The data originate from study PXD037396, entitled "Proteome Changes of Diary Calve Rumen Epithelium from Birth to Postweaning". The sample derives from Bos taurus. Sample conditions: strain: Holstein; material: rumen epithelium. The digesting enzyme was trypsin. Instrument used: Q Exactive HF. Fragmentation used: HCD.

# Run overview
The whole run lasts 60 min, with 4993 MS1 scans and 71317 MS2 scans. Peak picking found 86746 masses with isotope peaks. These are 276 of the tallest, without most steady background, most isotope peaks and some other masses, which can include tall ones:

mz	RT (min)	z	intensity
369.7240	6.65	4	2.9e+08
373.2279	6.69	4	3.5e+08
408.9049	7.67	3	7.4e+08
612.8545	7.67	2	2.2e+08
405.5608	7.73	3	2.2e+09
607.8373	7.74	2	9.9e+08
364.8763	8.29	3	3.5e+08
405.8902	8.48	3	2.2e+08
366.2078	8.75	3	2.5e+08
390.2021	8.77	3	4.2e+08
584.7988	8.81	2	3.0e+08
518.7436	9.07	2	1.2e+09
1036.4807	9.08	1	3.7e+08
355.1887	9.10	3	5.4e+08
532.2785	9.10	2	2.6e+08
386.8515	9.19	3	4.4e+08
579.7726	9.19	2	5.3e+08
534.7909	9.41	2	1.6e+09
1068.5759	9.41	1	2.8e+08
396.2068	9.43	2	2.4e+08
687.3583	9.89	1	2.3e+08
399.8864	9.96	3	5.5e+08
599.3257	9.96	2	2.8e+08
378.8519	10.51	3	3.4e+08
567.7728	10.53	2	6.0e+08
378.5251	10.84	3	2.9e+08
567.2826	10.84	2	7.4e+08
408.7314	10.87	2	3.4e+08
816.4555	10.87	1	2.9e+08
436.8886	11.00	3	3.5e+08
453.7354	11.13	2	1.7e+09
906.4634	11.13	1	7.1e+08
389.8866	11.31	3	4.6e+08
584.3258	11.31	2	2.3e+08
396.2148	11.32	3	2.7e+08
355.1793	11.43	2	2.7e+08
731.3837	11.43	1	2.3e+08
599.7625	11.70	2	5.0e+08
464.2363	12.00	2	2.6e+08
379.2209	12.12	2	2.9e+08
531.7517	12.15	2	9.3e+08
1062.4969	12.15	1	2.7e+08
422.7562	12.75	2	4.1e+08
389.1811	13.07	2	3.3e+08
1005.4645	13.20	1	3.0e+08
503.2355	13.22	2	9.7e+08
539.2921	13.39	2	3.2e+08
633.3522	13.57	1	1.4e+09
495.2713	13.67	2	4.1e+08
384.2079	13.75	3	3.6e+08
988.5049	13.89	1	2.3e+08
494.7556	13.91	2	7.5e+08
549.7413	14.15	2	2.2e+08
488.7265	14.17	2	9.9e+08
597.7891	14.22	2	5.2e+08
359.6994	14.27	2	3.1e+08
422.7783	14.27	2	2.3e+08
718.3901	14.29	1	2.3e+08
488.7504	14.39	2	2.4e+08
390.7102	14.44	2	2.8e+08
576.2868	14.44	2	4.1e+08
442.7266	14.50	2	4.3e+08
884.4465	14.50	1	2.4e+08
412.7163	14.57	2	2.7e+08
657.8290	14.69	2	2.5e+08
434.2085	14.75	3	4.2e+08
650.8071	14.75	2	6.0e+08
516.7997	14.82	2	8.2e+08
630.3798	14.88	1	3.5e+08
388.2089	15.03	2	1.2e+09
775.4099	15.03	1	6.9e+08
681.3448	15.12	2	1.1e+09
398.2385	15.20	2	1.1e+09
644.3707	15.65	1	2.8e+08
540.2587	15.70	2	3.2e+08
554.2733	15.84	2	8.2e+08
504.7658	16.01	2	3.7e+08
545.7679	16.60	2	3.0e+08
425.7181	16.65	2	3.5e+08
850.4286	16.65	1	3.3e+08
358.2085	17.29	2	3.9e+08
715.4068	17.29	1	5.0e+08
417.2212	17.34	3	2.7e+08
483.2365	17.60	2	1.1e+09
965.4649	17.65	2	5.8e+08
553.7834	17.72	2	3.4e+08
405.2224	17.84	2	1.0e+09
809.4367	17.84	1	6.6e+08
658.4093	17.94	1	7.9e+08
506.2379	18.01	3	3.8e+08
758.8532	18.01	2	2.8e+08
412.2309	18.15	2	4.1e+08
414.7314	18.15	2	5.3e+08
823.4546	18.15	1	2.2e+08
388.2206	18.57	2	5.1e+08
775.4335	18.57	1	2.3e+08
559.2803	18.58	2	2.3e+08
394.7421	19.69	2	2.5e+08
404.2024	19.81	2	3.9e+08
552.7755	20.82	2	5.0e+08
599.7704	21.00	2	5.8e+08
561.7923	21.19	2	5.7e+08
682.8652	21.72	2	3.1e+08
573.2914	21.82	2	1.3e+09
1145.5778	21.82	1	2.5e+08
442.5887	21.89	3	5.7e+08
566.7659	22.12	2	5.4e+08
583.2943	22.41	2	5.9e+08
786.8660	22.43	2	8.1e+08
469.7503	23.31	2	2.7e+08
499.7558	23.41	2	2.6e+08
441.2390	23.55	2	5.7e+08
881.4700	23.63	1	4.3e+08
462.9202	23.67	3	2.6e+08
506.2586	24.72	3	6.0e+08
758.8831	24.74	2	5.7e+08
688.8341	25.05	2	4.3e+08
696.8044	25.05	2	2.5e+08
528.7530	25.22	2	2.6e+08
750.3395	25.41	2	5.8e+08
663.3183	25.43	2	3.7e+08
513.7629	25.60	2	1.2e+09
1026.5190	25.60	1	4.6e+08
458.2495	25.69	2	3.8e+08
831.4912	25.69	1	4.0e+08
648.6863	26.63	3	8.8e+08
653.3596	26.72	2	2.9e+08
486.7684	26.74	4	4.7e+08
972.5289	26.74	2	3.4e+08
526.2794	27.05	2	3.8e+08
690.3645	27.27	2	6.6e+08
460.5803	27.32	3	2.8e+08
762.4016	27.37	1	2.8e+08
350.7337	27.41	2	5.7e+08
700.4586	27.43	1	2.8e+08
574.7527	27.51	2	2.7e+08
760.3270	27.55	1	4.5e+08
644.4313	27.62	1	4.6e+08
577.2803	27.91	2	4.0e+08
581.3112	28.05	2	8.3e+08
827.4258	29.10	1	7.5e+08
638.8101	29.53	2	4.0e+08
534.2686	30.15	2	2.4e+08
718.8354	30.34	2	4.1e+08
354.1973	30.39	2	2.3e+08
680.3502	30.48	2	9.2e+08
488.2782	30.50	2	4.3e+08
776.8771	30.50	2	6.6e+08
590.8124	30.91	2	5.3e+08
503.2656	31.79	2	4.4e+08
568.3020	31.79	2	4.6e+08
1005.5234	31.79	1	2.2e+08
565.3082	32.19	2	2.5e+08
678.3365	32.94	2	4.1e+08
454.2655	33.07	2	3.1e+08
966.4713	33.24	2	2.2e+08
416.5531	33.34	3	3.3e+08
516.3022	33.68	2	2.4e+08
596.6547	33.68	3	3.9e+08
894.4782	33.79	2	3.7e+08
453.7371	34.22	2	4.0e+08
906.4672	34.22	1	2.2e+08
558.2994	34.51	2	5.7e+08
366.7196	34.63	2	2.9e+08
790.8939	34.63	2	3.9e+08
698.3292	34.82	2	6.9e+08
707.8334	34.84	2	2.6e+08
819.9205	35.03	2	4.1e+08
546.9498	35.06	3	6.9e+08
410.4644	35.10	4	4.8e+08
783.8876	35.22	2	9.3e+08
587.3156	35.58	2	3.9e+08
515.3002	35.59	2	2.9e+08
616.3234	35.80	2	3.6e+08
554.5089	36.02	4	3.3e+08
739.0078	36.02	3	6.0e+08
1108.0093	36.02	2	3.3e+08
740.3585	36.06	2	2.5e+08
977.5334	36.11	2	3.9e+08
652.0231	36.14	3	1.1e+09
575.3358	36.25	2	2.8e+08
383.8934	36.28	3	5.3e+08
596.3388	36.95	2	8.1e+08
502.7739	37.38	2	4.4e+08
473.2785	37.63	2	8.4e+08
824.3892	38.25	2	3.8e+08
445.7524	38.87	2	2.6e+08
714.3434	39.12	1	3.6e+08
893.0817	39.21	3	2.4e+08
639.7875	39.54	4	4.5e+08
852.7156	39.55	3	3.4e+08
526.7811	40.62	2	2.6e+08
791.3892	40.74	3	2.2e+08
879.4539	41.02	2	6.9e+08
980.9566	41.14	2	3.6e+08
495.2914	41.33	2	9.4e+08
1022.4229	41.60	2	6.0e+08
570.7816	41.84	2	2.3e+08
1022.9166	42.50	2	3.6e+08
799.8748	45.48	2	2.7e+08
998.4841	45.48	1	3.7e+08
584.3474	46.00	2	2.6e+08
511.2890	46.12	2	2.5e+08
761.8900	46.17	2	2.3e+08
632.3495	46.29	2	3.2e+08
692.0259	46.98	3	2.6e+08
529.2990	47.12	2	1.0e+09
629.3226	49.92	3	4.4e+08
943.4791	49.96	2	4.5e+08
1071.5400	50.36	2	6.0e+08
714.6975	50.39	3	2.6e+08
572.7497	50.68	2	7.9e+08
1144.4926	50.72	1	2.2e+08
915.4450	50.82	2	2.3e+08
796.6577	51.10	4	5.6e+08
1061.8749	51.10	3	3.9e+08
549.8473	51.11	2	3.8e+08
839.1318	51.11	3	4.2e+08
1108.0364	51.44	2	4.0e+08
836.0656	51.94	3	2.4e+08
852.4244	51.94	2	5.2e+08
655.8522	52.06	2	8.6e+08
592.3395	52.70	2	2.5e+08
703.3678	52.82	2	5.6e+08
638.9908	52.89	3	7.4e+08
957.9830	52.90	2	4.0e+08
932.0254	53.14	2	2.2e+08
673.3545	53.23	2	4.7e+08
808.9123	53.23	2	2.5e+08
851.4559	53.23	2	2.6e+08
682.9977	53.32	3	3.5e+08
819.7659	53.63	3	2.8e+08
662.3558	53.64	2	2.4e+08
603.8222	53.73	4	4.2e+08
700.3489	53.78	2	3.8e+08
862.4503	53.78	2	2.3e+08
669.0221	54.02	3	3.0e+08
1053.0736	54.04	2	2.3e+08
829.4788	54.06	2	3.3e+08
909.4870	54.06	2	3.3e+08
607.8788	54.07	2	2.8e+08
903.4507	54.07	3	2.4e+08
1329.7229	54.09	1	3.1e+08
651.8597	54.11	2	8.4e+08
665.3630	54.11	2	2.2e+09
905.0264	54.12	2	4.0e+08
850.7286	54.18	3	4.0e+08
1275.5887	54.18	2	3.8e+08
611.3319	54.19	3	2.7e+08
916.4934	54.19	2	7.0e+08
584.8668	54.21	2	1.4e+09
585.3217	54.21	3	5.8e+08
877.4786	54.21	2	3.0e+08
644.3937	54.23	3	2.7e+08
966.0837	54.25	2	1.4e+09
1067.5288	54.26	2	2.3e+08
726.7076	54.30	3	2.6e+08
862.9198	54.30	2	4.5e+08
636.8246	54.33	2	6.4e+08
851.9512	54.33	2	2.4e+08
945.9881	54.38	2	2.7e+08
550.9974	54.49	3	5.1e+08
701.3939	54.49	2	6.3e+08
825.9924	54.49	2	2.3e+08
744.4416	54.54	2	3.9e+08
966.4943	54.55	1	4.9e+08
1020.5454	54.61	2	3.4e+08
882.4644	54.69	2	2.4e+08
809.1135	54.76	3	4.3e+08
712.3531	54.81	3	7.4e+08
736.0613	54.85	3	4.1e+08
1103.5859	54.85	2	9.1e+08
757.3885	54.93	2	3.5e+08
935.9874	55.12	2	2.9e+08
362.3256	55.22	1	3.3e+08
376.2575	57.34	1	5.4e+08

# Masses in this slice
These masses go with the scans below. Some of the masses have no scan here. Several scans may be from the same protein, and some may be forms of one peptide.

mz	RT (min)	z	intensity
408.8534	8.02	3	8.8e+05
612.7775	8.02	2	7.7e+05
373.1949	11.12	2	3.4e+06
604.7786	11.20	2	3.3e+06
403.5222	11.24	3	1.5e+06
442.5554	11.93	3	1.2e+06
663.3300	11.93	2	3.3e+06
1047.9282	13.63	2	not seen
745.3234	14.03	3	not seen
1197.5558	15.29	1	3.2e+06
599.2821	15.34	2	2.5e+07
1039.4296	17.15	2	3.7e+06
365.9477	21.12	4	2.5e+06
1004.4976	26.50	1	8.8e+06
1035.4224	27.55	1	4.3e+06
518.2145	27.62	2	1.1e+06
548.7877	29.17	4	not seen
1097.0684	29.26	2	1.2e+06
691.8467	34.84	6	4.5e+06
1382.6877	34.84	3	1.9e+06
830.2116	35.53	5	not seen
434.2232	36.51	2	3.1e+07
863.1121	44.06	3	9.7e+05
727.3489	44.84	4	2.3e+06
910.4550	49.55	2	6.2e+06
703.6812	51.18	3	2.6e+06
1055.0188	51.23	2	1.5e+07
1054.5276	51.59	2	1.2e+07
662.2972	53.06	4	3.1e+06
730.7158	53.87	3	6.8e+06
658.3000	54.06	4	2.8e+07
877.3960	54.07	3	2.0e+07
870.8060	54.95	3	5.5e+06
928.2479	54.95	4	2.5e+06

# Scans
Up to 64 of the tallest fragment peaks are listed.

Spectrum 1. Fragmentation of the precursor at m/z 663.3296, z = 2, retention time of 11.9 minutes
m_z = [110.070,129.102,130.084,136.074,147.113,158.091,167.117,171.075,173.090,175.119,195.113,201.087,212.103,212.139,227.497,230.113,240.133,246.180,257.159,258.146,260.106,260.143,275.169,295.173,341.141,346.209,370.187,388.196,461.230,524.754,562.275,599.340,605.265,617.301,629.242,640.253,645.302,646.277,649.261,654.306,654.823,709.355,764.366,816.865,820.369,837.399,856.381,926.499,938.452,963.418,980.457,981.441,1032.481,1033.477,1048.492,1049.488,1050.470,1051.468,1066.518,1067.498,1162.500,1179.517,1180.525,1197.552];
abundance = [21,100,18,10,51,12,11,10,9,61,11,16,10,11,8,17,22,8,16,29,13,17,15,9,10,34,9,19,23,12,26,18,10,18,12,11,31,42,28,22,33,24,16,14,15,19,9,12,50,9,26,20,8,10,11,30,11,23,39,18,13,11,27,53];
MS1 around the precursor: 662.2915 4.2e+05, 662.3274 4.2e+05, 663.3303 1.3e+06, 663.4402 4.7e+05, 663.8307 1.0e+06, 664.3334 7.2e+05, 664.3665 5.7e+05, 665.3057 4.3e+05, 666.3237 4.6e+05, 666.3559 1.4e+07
Peak labels: 129.102 y1-18; 1197.552 y10; 147.113 y1; 938.452 y8; 1066.518 y9; 346.209 y3; 654.823 parent-17^2+; 1049.488 y9-17; 258.146 y2-17; 1180.525 y10-17; 562.275 y5; 980.457 b8; 709.355 y6; 461.230 y4; 1051.468 b9; 388.196 b3; 837.399 y7; 130.084 y1-17; 617.301 b5; 260.143 b2; 230.113 int. QT; 764.366 b6; 257.159 y2-18; 275.169 y2; 820.369 y7-17; 1162.500 b10-17; 260.106 int. MQ; 524.754 y9-18^2+; 1179.517 b10; 1048.492 y9-18; 212.103 int. QT-18; 1033.477 b9-18; 370.187 b3-18; 963.418 b8-17
Best match: KMQTQFTDAQK
Conf.: 99%
From: Desmoplakin (DSP, E1BKT9)

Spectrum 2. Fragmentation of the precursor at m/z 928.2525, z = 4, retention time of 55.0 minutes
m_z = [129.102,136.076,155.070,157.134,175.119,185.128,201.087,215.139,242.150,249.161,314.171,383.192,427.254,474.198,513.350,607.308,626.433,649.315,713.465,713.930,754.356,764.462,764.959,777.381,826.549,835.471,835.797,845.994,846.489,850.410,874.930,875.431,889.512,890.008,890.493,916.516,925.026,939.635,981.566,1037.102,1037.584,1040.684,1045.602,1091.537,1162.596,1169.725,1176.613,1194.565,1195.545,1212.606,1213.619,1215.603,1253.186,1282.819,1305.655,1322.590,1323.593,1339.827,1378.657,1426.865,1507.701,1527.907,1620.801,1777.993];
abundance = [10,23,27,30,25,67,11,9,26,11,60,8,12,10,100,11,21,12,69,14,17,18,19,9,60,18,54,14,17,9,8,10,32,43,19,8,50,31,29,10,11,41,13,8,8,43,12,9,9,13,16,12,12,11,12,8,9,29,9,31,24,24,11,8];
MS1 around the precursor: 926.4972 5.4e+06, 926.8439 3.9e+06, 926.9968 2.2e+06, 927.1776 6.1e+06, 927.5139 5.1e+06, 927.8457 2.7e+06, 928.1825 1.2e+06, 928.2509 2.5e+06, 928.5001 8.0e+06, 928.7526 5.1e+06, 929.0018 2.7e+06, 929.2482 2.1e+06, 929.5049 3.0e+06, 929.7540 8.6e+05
Peak labels: 513.350 y4; 713.465 y6; 185.128 b2; 826.549 y7; 314.171 b3; 925.026 y17^2+; 1169.725 y10; 890.008 y16^2+ 13C; 1040.684 y9; 889.512 y16^2+; 939.635 y8; 1426.865 y13; 157.134 a2; 981.566 y18^2+; 1339.827 y12; 242.150 int. LQ; 175.119 y1; 1507.701 b13; 1527.907 y14; 136.076 immonium Y; 626.433 y5; 764.959 y14^2+ 13C; 764.462 y14^2+; 754.356 b13^2+; 846.489 y15^2+ 13C; 845.994 y15^2+; 713.930 y13^2+; 1045.602 y19^2+; 1215.603 b11; 427.254 b4; 1282.819 y11; 1620.801 b14; 201.087 int. AE; 875.431 b15^2+ 13C; 474.198 int. AELC[+57.0215]; 215.139 int. TL; 1378.657 b12; 1777.993 y16; 916.516 y17-17^2+; 874.930 b15^2+
Best match: IAELC[+57.0215]ANSIKDYELQLASYTSGLETLLSIPIKR
Conf.: 99%
From: Desmoplakin (DSP, E1BKT9)

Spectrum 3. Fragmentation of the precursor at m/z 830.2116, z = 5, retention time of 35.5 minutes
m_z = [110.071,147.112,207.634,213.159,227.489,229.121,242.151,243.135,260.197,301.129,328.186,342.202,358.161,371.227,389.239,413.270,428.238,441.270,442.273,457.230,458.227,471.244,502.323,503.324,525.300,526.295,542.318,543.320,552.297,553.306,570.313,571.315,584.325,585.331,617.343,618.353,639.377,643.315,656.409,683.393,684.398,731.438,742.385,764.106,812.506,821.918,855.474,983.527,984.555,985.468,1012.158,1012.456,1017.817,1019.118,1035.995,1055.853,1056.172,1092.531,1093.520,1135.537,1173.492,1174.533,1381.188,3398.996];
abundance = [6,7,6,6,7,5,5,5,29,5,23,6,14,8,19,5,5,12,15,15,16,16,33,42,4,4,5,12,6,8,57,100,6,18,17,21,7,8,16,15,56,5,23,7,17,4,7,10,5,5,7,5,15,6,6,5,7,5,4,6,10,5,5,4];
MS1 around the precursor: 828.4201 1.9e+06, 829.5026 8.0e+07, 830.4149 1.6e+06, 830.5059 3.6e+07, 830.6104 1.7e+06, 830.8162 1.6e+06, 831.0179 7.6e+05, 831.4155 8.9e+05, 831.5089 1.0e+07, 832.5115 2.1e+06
Peak labels: 742.385 b6; 1017.817 y27^3+; 1173.492 y10; 983.527 b8; 643.315 b5; 855.474 b7; 147.112 y1; 110.071 immonium H; 1135.537 y20^2+; 301.129 b2; 985.468 y26^3+; 428.238 b7^2+
Best match: HYQTLVIQLPGHPQHQTVTTTEITHLGTC[+57.0215]QDVNHN[+0.9840]K
Conf.: 45%
Alternative assignments: HYQTLVIQLPGHPQHQTVTTTEITHLGTC[+57.0215]QDVN[+0.9840]HNK 35%; HYQTLVIQLPGHPQHQTVTTTEITHLGTC[+57.0215]Q[+0.9840]DVNHNK 10%
From: Desmoplakin (DSP, E1BKT9)

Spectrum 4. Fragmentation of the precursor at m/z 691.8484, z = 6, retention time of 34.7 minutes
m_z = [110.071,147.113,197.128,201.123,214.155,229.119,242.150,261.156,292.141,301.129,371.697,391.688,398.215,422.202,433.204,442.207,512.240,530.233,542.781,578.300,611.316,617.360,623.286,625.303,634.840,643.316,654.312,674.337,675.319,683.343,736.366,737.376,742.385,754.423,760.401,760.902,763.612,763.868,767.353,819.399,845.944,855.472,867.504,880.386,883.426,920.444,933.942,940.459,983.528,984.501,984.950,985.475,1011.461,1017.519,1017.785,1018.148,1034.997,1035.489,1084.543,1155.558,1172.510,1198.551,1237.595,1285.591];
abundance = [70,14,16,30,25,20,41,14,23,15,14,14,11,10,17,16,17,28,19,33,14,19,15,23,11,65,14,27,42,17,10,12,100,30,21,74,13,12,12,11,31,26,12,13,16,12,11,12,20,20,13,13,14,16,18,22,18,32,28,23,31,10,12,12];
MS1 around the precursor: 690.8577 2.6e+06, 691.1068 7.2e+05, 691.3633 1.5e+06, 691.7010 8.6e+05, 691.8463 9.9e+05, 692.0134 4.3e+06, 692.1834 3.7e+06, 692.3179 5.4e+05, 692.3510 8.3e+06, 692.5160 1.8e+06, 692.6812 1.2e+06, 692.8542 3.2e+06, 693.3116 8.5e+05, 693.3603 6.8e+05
Peak labels: 742.385 b6; 110.071 immonium H; 643.316 b5; 1172.510 y10; 530.233 b4; 855.472 b7; 625.303 b5-18; 292.141 int. PGH; 983.528 b8; 1034.997 y18^2+; 883.426 y15^2+; 301.129 b2; 147.113 y1; 654.312 int. PGHPQH; 371.697 b6^2+; 261.156 y2; 611.316 y5; 1285.591 y11; 920.444 y24^3+; 933.942 y16^2+; 398.215 y3
Best match: HYQTLVIQLPGHPQHQTVTTTEITHLGTC[+57.0215]QDVNHNK
Conf.: 90%
From: Desmoplakin (DSP, E1BKT9)
Another precursor seems to contribute: DLAGC[+57.0215]IHGLSNVK, 2+, precursor 692.36. Ions: 229.119 b2; 617.360 y6; 754.423 y7; 767.353 b7; 867.504 y8; 1237.595 b12

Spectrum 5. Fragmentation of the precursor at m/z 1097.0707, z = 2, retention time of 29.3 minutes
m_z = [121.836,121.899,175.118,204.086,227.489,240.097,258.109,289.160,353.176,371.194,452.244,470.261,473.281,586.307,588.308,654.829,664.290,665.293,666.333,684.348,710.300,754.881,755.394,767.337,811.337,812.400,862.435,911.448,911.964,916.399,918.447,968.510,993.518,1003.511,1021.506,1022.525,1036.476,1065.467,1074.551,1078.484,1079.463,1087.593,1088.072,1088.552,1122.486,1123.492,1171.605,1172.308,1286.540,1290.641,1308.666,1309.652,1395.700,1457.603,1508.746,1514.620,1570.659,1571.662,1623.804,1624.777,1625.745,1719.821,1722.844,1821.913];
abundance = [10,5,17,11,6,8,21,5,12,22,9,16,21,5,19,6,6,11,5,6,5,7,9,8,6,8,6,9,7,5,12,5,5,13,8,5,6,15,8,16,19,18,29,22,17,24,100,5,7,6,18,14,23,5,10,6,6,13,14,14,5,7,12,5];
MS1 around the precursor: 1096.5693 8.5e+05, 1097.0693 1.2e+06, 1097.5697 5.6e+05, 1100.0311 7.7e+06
Peak labels: 1171.605 y11; 1088.072 parent-17^2+; 1395.700 y13; 371.194 b3; 258.109 b2; 473.281 y4; 588.308 y5; 1308.666 y12; 175.118 y1; 470.261 b4; 1623.804 y15; 1003.511 b9-18; 918.447 y8; 353.176 b3-18; 1722.844 y16; 452.244 b4-18; 812.400 y15^2+; 240.097 b2-18; 1074.551 y10; 754.881 y14^2+; 1719.821 b16; 684.348 b6; 1290.641 y12-18; 654.829 y12^2+; 1821.913 y17; 586.307 y11^2+; 666.333 b6-18
Best match: EQIVVDLSHPGVSKDDQVAR as its M+1 isotope
Conf.: 99%
From: UDP-glucose 6-dehydrogenase (UGDH, P12378)

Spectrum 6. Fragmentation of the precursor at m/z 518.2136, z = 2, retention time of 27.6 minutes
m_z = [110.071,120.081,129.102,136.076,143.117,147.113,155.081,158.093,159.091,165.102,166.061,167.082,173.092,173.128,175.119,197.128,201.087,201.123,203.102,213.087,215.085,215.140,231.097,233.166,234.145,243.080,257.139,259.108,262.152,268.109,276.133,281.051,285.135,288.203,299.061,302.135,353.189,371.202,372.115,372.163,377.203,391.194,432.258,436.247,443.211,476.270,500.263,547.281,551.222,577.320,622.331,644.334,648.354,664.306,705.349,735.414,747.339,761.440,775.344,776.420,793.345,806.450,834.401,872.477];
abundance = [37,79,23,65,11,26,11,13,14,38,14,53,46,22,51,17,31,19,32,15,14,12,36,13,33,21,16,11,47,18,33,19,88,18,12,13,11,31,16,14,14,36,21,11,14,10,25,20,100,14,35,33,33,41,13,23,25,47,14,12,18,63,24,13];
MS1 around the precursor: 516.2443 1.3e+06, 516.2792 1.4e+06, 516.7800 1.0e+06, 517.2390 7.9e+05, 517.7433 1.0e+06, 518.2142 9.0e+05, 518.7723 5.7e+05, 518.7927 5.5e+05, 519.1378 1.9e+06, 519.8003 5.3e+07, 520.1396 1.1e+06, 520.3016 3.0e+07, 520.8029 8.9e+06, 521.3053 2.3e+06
Peak labels: 551.222 y4; 175.119 y1; 262.152 y2; 664.306 y5; 391.194 y3; 243.080 b2; 793.345 y6; 775.344 y6-18; 215.085 a2; 158.093 y1-17
Best match: [-17.0265]-QMELC[+57.0215]ESR
Conf.: 99%
From: Desmoplakin (DSP, E1BKT9)

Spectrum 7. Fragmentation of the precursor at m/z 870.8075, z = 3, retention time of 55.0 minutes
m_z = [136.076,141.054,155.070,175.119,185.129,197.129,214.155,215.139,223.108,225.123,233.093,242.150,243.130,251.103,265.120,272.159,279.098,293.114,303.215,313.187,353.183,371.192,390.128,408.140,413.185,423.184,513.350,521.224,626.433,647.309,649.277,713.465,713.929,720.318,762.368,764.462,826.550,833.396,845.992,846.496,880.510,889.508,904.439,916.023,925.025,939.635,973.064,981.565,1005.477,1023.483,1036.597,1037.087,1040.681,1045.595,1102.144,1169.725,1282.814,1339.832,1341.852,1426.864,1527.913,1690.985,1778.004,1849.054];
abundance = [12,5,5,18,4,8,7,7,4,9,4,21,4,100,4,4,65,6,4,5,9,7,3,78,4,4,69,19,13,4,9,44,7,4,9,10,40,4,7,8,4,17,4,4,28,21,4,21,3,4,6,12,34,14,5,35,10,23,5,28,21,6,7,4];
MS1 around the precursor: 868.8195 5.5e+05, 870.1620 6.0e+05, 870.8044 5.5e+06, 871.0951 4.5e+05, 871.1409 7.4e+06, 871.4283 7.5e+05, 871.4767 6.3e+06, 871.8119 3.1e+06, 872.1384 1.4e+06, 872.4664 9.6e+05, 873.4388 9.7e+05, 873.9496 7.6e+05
Compared with scan 2, this peptide measures about 1099.58 Da lighter. The peaks in common include that scan's y14, y14^2+, y15^2+, y16, y16^2+, y17^2+, y18^2+ and y19^2+. Moved by the same mass: scan 2's b14 to 521.224 (b4 here).
Peak labels: 251.103 a2; 408.140 b3; 513.350 y4; 279.098 b2; 713.465 y6; 826.550 y7; 1169.725 y10; 1040.681 y9; 1426.864 y13; 925.025 y17^2+; 1339.832 y12; 939.635 y8; 242.150 int. LQ; 1527.913 y14; 981.565 y18^2+; 521.224 b4; 175.119 y1; 889.508 y16^2+; 1045.595 y19^2+; 626.433 y5; 136.076 immonium Y; 1037.087 y19-17^2+; 1282.814 y11; 764.462 y14^2+; 353.183 int. ELQ-18; 649.277 b5; 762.368 b6; 846.496 y15^2+ 13C; 197.129 int. TL-18; 845.992 y15^2+; 371.192 int. ELQ; 215.139 int. TL; 1778.004 y16; 214.155 int. LQ-28; 713.929 y13^2+; 293.114 int. YE; 1036.597 y19-18^2+; 1690.985 y15; 313.187 int. QLA; 1102.144 y20^2+; 1849.054 y17; 880.510 y16-18^2+; 185.129 int. LA; 303.215 y2; 265.120 int. YT; 916.023 y17-18^2+; 973.064 y18-17^2+; 272.159 int. LAS; 833.396 b7; 390.128 b3-18
Best match: DYELQLASYTSGLETLLSIPIKR
Conf.: 99%
From: Desmoplakin (DSP, E1BKT9)

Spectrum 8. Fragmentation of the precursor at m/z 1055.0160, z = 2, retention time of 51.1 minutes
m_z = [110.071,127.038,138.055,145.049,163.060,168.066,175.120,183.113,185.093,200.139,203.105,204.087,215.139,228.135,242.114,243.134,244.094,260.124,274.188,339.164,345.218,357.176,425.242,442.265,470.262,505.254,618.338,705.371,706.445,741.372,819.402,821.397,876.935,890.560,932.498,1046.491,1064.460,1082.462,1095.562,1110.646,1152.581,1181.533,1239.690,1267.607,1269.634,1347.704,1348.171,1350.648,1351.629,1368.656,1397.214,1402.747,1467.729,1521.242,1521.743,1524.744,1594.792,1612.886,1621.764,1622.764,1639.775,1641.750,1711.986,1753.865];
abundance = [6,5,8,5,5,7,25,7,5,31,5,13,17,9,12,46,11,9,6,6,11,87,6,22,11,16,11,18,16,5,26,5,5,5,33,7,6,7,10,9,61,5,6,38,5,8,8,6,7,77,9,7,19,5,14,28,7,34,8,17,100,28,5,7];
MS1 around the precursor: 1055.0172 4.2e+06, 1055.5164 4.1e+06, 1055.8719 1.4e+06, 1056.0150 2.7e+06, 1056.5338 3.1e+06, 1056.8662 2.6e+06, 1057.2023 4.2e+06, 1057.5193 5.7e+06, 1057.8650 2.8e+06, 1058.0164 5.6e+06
Peak labels: 1639.775 y15; 357.176 b3; 1368.656 y12; 1152.581 y10; 243.134 b2; 1267.607 y11; 932.498 y8; 200.139 int. NI-28; 1524.744 y14; 175.120 y1; 442.265 a4; 1467.729 y13; 705.371 y6; 215.139 a2; 505.254 y4; 244.094 int. EN; 470.262 b4; 618.338 y5; 1095.562 y9; 228.135 int. NI; 1621.764 y15-18; 1351.629 y12-17; 339.164 b3-18; 274.188 y2; 1350.648 y12-18; 876.935 y16^2+; 741.372 b7
Best match: LENIN[+0.9840]GVTDGYLNSLC[+57.0215]AVR
Conf.: 99%
From: Desmoplakin (DSP, E1BKT9)

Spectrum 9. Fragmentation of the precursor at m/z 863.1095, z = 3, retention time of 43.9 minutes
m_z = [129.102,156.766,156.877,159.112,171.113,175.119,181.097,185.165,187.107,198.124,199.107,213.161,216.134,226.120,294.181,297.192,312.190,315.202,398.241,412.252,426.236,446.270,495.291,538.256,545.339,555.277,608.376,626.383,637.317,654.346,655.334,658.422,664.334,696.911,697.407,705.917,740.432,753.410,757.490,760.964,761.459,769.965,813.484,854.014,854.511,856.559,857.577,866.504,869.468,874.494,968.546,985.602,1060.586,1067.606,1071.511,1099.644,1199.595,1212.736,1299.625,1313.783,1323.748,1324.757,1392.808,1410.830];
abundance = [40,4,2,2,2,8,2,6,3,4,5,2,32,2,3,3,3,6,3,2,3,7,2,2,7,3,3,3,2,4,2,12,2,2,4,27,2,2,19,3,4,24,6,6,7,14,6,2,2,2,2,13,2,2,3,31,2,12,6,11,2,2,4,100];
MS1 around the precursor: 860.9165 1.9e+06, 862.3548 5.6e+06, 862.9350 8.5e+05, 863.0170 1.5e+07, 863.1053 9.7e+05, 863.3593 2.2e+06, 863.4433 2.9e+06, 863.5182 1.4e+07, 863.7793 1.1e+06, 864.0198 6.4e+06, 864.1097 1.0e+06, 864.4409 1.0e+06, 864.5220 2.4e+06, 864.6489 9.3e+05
Peak labels: 129.102 y1-18; 185.165 a2; 1071.511 b9; 874.494 y7; 664.334 b11^2+; 655.334 b11-18^2+; 1060.586 y8; 213.161 b2; 1199.595 b10
Best match: VIETNRENDKQEAWMLIELQK
Conf.: 90%
From: Desmoplakin (DSP, E1BKT9)

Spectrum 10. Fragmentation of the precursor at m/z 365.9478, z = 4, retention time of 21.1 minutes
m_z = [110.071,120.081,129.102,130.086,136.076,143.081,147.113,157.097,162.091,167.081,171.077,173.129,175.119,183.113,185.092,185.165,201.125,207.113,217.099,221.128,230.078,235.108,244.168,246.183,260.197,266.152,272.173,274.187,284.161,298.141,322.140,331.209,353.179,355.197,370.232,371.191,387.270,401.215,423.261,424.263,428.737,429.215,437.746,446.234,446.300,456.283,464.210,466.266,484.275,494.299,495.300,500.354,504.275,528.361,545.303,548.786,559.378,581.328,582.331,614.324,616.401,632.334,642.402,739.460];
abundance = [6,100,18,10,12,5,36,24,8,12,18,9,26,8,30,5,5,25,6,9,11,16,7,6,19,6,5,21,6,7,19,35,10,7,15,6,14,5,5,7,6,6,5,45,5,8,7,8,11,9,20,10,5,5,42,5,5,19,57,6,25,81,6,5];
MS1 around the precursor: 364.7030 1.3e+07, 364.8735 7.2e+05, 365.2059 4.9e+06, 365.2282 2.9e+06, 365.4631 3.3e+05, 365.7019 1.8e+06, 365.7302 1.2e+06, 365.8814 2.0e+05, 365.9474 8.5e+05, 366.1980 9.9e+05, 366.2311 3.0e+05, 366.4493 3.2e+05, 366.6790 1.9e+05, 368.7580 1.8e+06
Peak labels: 120.081 immonium F; 175.119 y1; 207.113 a2; 235.108 b2; 370.232 y6^2+; 642.402 y5; 217.099 b2-18; 739.460 y6; 272.173 y2; 548.786 y9-17^2+; 528.361 y4
Best match: FSLQDMPNKKPR
Conf.: 99%
From: UDP-glucose 6-dehydrogenase (UGDH, P12378)

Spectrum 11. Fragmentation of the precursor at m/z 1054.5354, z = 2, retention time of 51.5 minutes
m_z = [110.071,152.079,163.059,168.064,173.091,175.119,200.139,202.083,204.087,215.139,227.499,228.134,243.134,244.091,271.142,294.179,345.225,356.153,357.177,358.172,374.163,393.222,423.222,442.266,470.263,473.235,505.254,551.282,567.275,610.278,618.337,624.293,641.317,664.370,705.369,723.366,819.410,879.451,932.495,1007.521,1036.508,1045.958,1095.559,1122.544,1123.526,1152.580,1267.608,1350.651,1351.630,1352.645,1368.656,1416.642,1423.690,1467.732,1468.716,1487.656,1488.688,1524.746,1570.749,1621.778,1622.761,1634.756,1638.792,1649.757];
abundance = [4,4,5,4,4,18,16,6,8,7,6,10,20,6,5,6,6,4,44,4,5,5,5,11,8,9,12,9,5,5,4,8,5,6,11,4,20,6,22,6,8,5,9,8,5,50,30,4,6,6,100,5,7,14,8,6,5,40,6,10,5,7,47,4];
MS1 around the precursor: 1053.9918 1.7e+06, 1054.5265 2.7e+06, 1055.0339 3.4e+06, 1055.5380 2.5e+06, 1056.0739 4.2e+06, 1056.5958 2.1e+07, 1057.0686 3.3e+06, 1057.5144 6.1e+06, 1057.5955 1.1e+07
Relative to scan 8, this peptide measures about 0.96 Da lighter. Shared peaks include that scan's y6, y8, y9, y10, y11, y12, y13 and y14. Shifted by that mass: that scan's y15 to 1638.792.
Peak labels: 1368.656 y12; 1152.580 y10; 1638.792 y15; 357.177 b3; 1524.746 y14; 1267.608 y11; 932.495 y8; 243.134 b2; 819.410 y7; 175.119 y1; 200.139 int. NI-28; 1467.732 y13; 505.254 y4; 705.369 y6; 442.266 a4; 228.134 int. NI; 1621.778 y15-17; 1095.559 y9; 470.263 b4; 624.293 b6-17; 215.139 a2; 202.083 int. NS; 244.091 int. EN; 345.225 y3; 1352.645 y12-17 13C; 1351.630 y12-17; 567.275 b5-17; 271.142 int. NGV; 641.317 b6; 723.366 b7-17; 618.337 y5; 1350.651 y12-18
Best match: LENINGVTDGYLNSLC[+57.0215]AVR
Conf.: 90%
From: Desmoplakin (DSP, E1BKT9)
Another precursor seems to contribute: ATSNVFAM[+15.9949]FDQSQIQEFK, 2+, precursor 1054.00. Ions: 173.091 b2; 294.179 y2; 423.222 y3; 473.235 b5; 551.282 y4; 664.370 y5; 879.451 y7; 1122.544 y9; 1416.642 y11; 1634.756 y13

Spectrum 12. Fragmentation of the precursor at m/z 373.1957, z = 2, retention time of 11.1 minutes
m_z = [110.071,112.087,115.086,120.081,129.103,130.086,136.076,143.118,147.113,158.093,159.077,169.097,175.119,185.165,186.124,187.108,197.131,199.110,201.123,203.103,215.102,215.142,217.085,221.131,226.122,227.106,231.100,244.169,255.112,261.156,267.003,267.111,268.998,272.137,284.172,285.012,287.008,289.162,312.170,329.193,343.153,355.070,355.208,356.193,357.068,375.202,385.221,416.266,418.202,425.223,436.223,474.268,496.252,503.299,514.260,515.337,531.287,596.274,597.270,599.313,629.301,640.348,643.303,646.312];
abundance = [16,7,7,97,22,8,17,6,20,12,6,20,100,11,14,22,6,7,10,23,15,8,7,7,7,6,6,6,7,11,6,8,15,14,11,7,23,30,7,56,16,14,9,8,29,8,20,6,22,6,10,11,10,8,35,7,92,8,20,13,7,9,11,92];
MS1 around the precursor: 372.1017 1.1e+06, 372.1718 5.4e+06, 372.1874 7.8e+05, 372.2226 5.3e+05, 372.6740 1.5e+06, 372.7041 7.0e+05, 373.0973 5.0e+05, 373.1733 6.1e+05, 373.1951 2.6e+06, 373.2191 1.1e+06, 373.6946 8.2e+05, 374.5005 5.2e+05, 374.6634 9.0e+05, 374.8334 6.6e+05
Peak labels: 531.287 y5; 646.312 y6; 514.260 y5-17; 187.108 a2; 129.103 y1-18; 147.113 y1; 215.102 b2; 261.156 y2; 474.268 y4; 130.086 y1-17; 629.301 y6-17
Best match: VDGNVNK
Conf.: 75%
Alternative assignments: other 25%

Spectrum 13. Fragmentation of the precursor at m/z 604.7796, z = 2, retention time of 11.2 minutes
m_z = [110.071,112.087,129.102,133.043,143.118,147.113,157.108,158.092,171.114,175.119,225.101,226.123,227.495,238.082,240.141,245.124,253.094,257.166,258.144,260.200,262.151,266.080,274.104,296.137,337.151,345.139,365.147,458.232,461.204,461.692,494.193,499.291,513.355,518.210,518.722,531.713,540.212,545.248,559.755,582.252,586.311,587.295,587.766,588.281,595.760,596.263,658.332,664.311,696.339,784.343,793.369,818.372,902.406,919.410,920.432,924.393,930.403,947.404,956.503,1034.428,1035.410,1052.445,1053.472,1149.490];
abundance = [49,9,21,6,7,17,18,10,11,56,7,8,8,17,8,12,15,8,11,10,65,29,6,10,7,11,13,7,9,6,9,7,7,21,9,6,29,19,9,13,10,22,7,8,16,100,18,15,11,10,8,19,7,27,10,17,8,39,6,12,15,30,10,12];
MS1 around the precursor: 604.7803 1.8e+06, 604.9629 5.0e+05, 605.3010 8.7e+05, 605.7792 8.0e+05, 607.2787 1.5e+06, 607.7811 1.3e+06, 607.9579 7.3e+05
Compared with scan 6, this peptide measures about 173.13 Da heavier. The peaks in common include scan 6's y1, y2 and y5.
Peak labels: 596.263 parent-17^2+; 262.151 y2; 175.119 y1; 947.404 b7; 1052.445 y8; 919.410 a7; 518.210 y8-17^2+; 545.248 b4; 818.372 b6; 157.108 y1-18; 658.332 b5; 924.393 y7; 664.311 y5; 1035.410 y8-17; 1034.428 b8; 245.124 y2-17; 158.092 y1-17; 112.087 immonium R-17; 133.043 immonium C(cam)
Best match: RQMELC[+57.0215]ESR
Conf.: 99%
From: Desmoplakin (DSP, E1BKT9)

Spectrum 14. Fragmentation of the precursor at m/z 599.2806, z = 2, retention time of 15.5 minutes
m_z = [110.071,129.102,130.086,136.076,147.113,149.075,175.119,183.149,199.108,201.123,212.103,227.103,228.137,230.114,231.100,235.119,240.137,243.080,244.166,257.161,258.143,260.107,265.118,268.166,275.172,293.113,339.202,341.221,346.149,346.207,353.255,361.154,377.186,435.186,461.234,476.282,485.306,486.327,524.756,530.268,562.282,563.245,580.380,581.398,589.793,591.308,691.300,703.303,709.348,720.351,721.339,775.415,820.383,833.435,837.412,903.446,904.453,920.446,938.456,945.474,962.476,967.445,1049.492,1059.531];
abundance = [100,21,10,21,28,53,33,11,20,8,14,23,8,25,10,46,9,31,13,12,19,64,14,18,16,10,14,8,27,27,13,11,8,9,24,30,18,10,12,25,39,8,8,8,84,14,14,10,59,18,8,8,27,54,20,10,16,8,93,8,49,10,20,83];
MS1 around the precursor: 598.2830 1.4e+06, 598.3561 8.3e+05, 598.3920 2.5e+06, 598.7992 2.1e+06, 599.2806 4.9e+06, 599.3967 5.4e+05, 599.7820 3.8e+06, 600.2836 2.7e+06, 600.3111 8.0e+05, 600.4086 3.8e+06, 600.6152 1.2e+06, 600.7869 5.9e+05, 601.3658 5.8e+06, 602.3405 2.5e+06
Compared with scan 1, the neutral mass is about 128.10 Da lighter. The peaks in common include that scan's y1, y2, y3, y4, y5, y6, y7 and y8.
Peak labels: 938.456 y8; 260.107 b2; 709.348 y6; 562.282 y5; 243.080 b2-17; 147.113 y1; 820.383 y7-17; 346.207 y3; 461.234 y4; 129.102 y1-18; 1049.492 y9-17; 837.412 y7; 258.143 y2-17; 275.172 y2; 257.161 y2-18; 524.756 y9-18^2+; 361.154 b3; 130.086 y1-17; 435.186 int. FTDA; 920.446 y8-18
Best match: MQTQFTDAQK
Conf.: 99%
From: Desmoplakin (DSP, E1BKT9)

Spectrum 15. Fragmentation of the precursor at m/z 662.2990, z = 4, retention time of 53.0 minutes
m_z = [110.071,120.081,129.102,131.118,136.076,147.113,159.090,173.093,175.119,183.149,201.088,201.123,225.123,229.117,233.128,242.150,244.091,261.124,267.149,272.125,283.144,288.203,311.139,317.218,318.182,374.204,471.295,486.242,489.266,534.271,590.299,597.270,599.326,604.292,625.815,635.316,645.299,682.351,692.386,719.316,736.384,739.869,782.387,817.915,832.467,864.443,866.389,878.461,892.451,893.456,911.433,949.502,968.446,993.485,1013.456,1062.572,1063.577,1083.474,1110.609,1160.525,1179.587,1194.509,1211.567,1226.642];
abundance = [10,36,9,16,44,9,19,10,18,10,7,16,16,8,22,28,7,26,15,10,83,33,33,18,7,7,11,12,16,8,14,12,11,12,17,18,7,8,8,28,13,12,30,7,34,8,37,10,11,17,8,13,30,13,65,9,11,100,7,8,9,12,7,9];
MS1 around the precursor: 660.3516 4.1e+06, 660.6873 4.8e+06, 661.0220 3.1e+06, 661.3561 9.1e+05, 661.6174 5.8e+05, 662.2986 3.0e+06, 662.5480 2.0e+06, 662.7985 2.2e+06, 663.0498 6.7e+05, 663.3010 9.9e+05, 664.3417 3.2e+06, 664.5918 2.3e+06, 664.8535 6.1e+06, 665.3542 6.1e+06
Peak labels: 159.090 immonium W; 175.119 y1; 625.815 y11^2+; 590.299 y10^2+; 993.485 y8; 736.384 y6; 486.242 y4; 739.869 y13^2+; 599.326 y5; 173.093 a2; 110.071 immonium H; 1179.587 y10; 682.351 y12^2+; 864.443 y7; 817.915 y15^2+; 201.088 b2
Best match: AEM[+15.9949]DMMTWGVDLASVEQHISSHR
Conf.: 35%
Alternative assignments: AEMDMM[+15.9949]TWGVDLASVEQHISSHR 35%; AEMDM[+15.9949]MTWGVDLASVEQHISSHR 30%
From: Desmoplakin (DSP, E1BKT9)

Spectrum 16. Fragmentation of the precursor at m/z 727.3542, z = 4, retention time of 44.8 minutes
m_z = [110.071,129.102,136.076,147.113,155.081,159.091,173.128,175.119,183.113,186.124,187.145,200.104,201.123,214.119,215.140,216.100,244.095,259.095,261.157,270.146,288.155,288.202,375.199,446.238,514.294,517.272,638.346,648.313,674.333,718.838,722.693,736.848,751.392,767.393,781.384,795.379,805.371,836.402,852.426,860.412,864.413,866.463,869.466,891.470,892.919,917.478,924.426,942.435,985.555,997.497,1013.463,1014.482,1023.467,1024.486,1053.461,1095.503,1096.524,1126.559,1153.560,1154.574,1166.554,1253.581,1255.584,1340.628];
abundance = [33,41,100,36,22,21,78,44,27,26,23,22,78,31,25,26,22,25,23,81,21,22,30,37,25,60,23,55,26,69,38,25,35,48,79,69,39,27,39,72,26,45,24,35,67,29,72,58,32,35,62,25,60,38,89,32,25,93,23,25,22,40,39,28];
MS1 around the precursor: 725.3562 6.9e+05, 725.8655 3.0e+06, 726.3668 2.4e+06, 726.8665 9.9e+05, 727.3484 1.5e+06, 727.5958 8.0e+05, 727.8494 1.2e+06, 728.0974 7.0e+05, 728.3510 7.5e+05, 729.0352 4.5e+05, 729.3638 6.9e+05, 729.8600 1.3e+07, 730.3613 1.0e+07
Peak labels: 136.076 immonium Y; 1126.559 y9; 924.426 y7-18; 860.412 b8; 892.919 y16^2+; 1013.463 y8; 1023.467 b9; 942.435 y7; 648.313 y11-17^2+; 175.119 y1; 805.371 y6; 110.071 immonium H; 214.119 int. VGG; 674.333 y5; 864.413 y15^2+; 514.294 y4; 736.848 y12^2+; 288.202 y2
Best match: KIC[+57.0215]C[+57.0215]IGAGYVGGPTC[+57.0215]SVIAHMC[+57.0215]PEIR
Conf.: 90%
From: UDP-glucose 6-dehydrogenase (UGDH, P12378)

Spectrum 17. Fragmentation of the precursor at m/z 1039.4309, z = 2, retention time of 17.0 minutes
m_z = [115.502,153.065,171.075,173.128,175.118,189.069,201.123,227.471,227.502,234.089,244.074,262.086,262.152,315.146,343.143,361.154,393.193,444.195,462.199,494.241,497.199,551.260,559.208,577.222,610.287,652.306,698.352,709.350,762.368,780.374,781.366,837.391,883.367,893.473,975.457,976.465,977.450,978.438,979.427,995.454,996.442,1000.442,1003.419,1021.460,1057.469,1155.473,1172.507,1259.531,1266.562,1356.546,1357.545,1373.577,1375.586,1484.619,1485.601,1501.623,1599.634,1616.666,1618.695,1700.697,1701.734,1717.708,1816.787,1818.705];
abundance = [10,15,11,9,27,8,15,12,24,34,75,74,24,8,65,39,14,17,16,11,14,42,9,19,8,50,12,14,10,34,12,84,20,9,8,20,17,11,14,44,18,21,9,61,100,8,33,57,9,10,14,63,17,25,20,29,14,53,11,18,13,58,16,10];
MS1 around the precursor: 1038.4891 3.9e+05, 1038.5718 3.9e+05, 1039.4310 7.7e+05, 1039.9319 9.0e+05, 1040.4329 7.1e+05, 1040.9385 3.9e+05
Peak labels: 1057.469 y10; 837.391 y8; 244.074 b2-18; 262.086 b2; 343.143 b3-18; 1373.577 y13; 1717.708 y16; 1259.531 y12; 1616.666 y15; 652.306 y6; 551.260 y5; 361.154 b3; 780.374 y7; 234.089 a2; 1172.507 y11; 1501.623 y14; 175.118 y1; 1484.619 y14-17; 262.152 y2; 1000.442 y9; 577.222 b5; 1700.697 y16-17; 444.195 b4-18; 1816.787 y17; 462.199 b4; 201.123 int. TV; 393.193 y3; 1599.634 y15-17; 1357.545 y13-17 13C; 494.241 y4; 1356.546 y13-17; 762.368 y7-18; 559.208 b5-18; 173.128 int. TV-28; 1155.473 y11-17
Best match: C[+57.0215]TVTDQNSDGYGQTGTMSR
Conf.: 99%
From: Desmoplakin (DSP, E1BKT9)

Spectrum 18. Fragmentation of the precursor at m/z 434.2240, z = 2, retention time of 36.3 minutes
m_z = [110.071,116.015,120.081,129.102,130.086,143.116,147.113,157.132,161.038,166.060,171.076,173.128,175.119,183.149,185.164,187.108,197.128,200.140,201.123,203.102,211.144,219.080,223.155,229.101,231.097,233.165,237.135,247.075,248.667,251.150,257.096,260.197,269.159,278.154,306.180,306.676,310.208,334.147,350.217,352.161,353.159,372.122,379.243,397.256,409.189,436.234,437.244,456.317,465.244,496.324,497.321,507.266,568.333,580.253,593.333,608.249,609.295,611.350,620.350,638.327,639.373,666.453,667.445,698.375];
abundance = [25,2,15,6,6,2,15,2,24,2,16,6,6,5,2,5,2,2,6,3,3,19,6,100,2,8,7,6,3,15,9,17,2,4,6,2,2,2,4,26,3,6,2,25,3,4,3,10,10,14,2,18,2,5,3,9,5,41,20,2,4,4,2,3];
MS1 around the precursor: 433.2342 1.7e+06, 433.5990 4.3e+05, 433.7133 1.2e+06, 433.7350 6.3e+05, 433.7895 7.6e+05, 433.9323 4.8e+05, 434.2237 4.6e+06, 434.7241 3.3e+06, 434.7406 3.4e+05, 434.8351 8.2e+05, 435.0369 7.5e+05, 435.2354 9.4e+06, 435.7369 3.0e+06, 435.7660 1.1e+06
Peak labels: 229.101 a2; 611.350 y5; 352.161 b6-18^2+; 397.256 y3; 110.071 immonium H; 260.197 y2; 147.113 y1; 251.150 int. HL; 496.324 y4; 465.244 int. IDVH; 257.096 b2; 608.249 b5; 237.135 int. VH; 372.122 b3; 223.155 int. HL-28; 129.102 y1-18; 130.086 y1-17; 306.180 y5^2+; 580.253 a5; 350.217 int. VHL; 593.333 y5-18; 248.667 y4^2+; 116.015 a1; 379.243 y3-18
Best match: C[+39.9949]IDVHLK
Conf.: 75%
Alternative assignments: other 25%
From: Desmoplakin (DSP, E1BKT9), if the peptide is right

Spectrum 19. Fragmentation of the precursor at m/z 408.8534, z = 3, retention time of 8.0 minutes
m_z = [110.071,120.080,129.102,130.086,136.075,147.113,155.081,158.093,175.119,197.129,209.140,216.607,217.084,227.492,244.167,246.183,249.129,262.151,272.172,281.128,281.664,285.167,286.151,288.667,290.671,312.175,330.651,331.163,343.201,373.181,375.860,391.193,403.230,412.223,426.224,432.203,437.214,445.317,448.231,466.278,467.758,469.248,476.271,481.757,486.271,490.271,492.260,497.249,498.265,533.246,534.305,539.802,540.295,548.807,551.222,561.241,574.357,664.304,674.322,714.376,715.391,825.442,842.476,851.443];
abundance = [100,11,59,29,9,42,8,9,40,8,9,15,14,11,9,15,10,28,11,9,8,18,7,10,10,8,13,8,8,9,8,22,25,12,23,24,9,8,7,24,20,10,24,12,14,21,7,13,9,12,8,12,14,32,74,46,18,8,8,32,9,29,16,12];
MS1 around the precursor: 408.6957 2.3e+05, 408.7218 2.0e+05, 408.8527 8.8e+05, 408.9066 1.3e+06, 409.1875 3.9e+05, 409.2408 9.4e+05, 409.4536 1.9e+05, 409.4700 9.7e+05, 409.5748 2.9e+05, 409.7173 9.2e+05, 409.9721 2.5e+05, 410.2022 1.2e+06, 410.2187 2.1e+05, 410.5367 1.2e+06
Relative to scan 13, this peptide measures about 15.99 Da heavier. Recurring here: that scan's y1, y2 and y5. Shifted by that mass: that scan's b4 to 561.241, b5 to 674.322.
Peak labels: 551.222 y4; 561.241 b4; 175.119 y1; 262.151 y2; 432.203 b3; 391.193 y3; 285.167 b2; 216.607 b3^2+; 497.249 b4-64; 533.246 a4; 158.093 y1-17; 281.128 b4^2+; 373.181 y3-18; 674.322 b5; 664.304 y5
Best match: RQM[+15.9949]ELC[+57.0215]ESR
Conf.: 99%
From: Desmoplakin (DSP, E1BKT9)

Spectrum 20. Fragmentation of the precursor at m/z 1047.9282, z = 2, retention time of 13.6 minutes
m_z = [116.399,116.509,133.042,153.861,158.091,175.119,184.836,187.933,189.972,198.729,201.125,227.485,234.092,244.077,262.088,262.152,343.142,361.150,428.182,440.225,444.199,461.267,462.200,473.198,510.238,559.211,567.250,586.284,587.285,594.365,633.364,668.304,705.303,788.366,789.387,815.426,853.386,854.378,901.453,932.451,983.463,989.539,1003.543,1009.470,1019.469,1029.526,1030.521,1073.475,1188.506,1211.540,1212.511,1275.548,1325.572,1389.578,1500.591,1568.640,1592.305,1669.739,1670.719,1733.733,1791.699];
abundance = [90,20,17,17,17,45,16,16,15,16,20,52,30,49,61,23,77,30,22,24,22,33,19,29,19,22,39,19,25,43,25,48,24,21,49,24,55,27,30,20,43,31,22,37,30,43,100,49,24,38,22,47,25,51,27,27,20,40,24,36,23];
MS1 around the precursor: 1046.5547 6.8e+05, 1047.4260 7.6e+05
Peak labels: 343.142 b3-18; 262.088 b2; 853.386 y8; 1389.578 y13; 244.077 b2-18; 789.387 y8-64; 1073.475 y10; 668.304 y6; 1275.548 y12; 175.119 y1; 567.250 y5; 1211.540 y12-64; 1009.470 y10-64; 1733.733 y16; 361.150 b3; 234.092 a2; 1500.591 y14-17; 1325.572 y13-64; 1188.506 y11; 262.152 y2; 559.211 b5-18; 444.199 b4-18; 201.125 int. TV; 510.238 y4; 462.200 b4; 133.042 a1; 158.091 y1-17
Best match: C[+57.0215]TVTDQNSDGYGQTGTM[+15.9949]SR as its M+1 isotope
Conf.: 99%
From: Desmoplakin (DSP, E1BKT9)

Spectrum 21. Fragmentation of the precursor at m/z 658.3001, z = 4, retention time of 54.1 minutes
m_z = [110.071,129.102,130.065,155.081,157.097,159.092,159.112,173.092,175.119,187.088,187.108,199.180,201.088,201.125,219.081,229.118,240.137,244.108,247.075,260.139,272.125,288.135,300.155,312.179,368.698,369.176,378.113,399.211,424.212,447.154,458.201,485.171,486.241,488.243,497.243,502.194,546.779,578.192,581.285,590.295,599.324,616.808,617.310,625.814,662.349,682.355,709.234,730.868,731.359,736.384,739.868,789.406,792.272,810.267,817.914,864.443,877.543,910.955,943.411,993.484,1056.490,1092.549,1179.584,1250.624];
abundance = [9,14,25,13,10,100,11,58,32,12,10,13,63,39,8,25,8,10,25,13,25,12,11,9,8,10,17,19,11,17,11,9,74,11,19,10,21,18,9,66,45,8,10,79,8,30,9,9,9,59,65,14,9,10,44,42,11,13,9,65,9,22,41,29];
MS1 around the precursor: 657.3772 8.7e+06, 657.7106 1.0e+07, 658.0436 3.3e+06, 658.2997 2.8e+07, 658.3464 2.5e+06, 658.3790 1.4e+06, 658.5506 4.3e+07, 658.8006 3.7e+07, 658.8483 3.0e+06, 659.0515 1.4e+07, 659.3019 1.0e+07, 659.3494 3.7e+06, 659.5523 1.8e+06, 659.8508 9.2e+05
Peak labels: 159.092 immonium W; 625.814 y11^2+; 486.241 y4; 590.295 y10^2+; 993.484 y8; 739.868 y13^2+; 201.088 b2; 736.384 y6; 173.092 a2; 599.324 y5; 817.914 y15^2+; 864.443 y7; 1179.584 y10; 201.125 int. IS; 175.119 y1; 682.355 y12^2+; 1250.624 y11; 229.118 int. DL; 247.075 int. MD; 272.125 int. GVD; 1092.549 y9; 546.779 y9^2+; 497.243 y8^2+; 399.211 y3; 578.192 b5; 447.154 b4; 378.113 int. MDM; 129.102 int. GV-28; 789.406 y14^2+; 910.955 y16^2+; 260.139 int. TW-28; 288.135 int. TW; 300.155 int. DLA; 424.212 y7-17^2+; 488.243 y8-18^2+; 458.201 int. WGVD; 159.112 int. SV-28; 187.108 int. SV; 617.310 y11-18^2+ 13C; 244.108 int. WG; 157.097 int. GV; 731.359 y13-17^2+; 709.234 b6; 792.272 b7-18; 730.868 y13-18^2+; 110.071 immonium H; 581.285 y10-18^2+; 312.179 y2; 616.808 y11-18^2+; 368.698 y6^2+; 219.081 int. MD-28
Best match: AEMDMMTWGVDLASVEQHISSHR
Conf.: 99%
From: Desmoplakin (DSP, E1BKT9)

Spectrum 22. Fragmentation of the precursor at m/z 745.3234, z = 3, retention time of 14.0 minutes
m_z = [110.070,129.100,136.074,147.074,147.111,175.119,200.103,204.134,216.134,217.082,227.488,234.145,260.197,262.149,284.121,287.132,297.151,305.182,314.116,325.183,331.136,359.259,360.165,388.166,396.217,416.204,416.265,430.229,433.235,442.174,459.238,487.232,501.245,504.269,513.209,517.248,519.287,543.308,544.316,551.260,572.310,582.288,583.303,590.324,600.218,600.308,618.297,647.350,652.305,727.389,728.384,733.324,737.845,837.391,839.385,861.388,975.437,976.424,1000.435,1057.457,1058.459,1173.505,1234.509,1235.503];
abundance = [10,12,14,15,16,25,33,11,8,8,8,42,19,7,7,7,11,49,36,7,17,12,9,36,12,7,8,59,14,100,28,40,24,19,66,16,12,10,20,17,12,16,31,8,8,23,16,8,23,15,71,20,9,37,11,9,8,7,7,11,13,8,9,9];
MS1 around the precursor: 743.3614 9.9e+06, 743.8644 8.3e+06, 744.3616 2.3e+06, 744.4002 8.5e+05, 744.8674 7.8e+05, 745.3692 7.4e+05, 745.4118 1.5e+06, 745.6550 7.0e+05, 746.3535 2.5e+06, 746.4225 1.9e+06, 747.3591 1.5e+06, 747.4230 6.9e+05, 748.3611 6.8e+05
Against scan 17, this peptide measures about 156.10 Da heavier. Shared peaks include scan 17's y1, y2, y5, y6, y8, y9 and y10. Moved by the same mass: scan 17's b3 to 517.248 (b4 here), b4 to 618.297 (b5 here), b5 to 733.324 (b6 here).
Peak labels: 837.391 y8; 175.119 y1; 652.305 y6; 733.324 b6; 551.260 y5; 517.248 b4; 618.297 b5; 136.074 immonium Y; 1058.459 y10 13C; 1057.457 y10; 1235.503 b11 13C; 1234.509 b11; 861.388 b7; 975.437 b8; 1000.435 y9; 262.149 y2
Best match: RC[+57.0215]TVTDQNSDGYGQTGTMSR
Conf.: 99%
From: Desmoplakin (DSP, E1BKT9)

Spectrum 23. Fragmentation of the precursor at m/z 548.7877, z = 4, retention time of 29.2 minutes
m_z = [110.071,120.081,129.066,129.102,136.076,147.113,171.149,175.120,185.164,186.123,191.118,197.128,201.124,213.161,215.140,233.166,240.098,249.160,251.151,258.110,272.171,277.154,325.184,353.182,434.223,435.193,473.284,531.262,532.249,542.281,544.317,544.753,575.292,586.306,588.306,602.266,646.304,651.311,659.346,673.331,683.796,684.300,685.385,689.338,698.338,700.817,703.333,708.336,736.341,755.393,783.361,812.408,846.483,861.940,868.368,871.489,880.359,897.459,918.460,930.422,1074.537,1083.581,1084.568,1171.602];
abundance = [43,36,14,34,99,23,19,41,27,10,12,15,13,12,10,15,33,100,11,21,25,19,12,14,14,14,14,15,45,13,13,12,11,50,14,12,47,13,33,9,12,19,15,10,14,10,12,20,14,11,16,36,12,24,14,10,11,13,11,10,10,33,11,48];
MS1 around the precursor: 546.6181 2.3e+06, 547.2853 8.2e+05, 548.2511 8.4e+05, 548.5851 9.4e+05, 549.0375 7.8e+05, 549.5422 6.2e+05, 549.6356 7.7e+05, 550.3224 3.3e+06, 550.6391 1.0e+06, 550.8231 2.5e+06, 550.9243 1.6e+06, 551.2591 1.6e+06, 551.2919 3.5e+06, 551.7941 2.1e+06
Peak labels: 586.306 y11^2+; 1171.602 y11; 110.071 immonium H; 175.120 y1; 812.408 y15^2+; 240.098 b2-18; 861.940 y16^2+; 258.110 b2; 588.306 y5; 353.182 b3-18; 473.284 y4; 703.333 y6; 918.460 y8; 689.338 y13-18^2+; 1074.537 y10; 673.331 b19^3+
Best match: EQIVVDLSHPGVSKDDQVAR
Conf.: 99%
From: UDP-glucose 6-dehydrogenase (UGDH, P12378)

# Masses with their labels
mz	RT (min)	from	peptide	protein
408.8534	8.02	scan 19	RQM[+15.9949]ELC[+57.0215]ESR	DSP
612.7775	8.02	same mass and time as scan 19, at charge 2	RQM[+15.9949]ELC[+57.0215]ESR	DSP
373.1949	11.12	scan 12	VDGNVNK (uncertain)	-
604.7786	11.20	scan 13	RQMELC[+57.0215]ESR	DSP
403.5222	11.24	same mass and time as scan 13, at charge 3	RQMELC[+57.0215]ESR	DSP
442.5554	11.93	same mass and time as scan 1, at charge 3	KMQTQFTDAQK	DSP
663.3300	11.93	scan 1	KMQTQFTDAQK	DSP
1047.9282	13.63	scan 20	C[+57.0215]TVTDQNSDGYGQTGTM[+15.9949]SR as its M+1 isotope	DSP
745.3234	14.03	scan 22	RC[+57.0215]TVTDQNSDGYGQTGTMSR	DSP
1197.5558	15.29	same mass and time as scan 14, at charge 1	MQTQFTDAQK	DSP
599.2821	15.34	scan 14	MQTQFTDAQK	DSP
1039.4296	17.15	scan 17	C[+57.0215]TVTDQNSDGYGQTGTMSR	DSP
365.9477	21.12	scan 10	FSLQDMPNKKPR	UGDH
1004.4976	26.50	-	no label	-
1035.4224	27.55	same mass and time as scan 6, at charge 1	[-17.0265]-QMELC[+57.0215]ESR	DSP
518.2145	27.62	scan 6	[-17.0265]-QMELC[+57.0215]ESR	DSP
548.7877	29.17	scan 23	EQIVVDLSHPGVSKDDQVAR	UGDH
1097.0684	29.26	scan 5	EQIVVDLSHPGVSKDDQVAR as its M+1 isotope	UGDH
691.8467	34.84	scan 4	HYQTLVIQLPGHPQHQTVTTTEITHLGTC[+57.0215]QDVNHNK	DSP
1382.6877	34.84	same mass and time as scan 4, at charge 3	HYQTLVIQLPGHPQHQTVTTTEITHLGTC[+57.0215]QDVNHNK	DSP
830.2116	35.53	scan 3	HYQTLVIQLPGHPQHQTVTTTEITHLGTC[+57.0215]QDVNHN[+0.9840]K (site uncertain)	DSP
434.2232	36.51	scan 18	C[+39.9949]IDVHLK (uncertain)	DSP, if the peptide is right
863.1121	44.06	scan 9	VIETNRENDKQEAWMLIELQK	DSP
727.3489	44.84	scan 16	KIC[+57.0215]C[+57.0215]IGAGYVGGPTC[+57.0215]SVIAHMC[+57.0215]PEIR	UGDH
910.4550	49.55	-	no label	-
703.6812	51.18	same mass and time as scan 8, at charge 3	LENIN[+0.9840]GVTDGYLNSLC[+57.0215]AVR	DSP
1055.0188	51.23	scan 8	LENIN[+0.9840]GVTDGYLNSLC[+57.0215]AVR	DSP
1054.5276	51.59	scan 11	LENINGVTDGYLNSLC[+57.0215]AVR	DSP
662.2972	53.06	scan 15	AEM[+15.9949]DMMTWGVDLASVEQHISSHR (site uncertain)	DSP
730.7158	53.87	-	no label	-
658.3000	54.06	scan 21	AEMDMMTWGVDLASVEQHISSHR	DSP
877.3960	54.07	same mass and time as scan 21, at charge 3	AEMDMMTWGVDLASVEQHISSHR	DSP
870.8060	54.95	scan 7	DYELQLASYTSGLETLLSIPIKR	DSP
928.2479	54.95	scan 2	IAELC[+57.0215]ANSIKDYELQLASYTSGLETLLSIPIKR	DSP

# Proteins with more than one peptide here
- Scans 1, 2, 3, 4, 6, 7, 8, 9, 11, 13, 14, 15, 17, 19, 20, 21 and 22: 12 peptides of Desmoplakin (DSP, E1BKT9). These scans cover residues 55-74, 210-232, 617-684, 687-695, 763-781 and 960-992 of its 2889 residues. Scan 18 may belong here too.
- Scans 5, 10, 16 and 23: 3 peptides of UDP-glucose 6-dehydrogenase (UGDH, P12378). These scans cover residues 6-31, 374-393 and 482-493 of its 494 residues.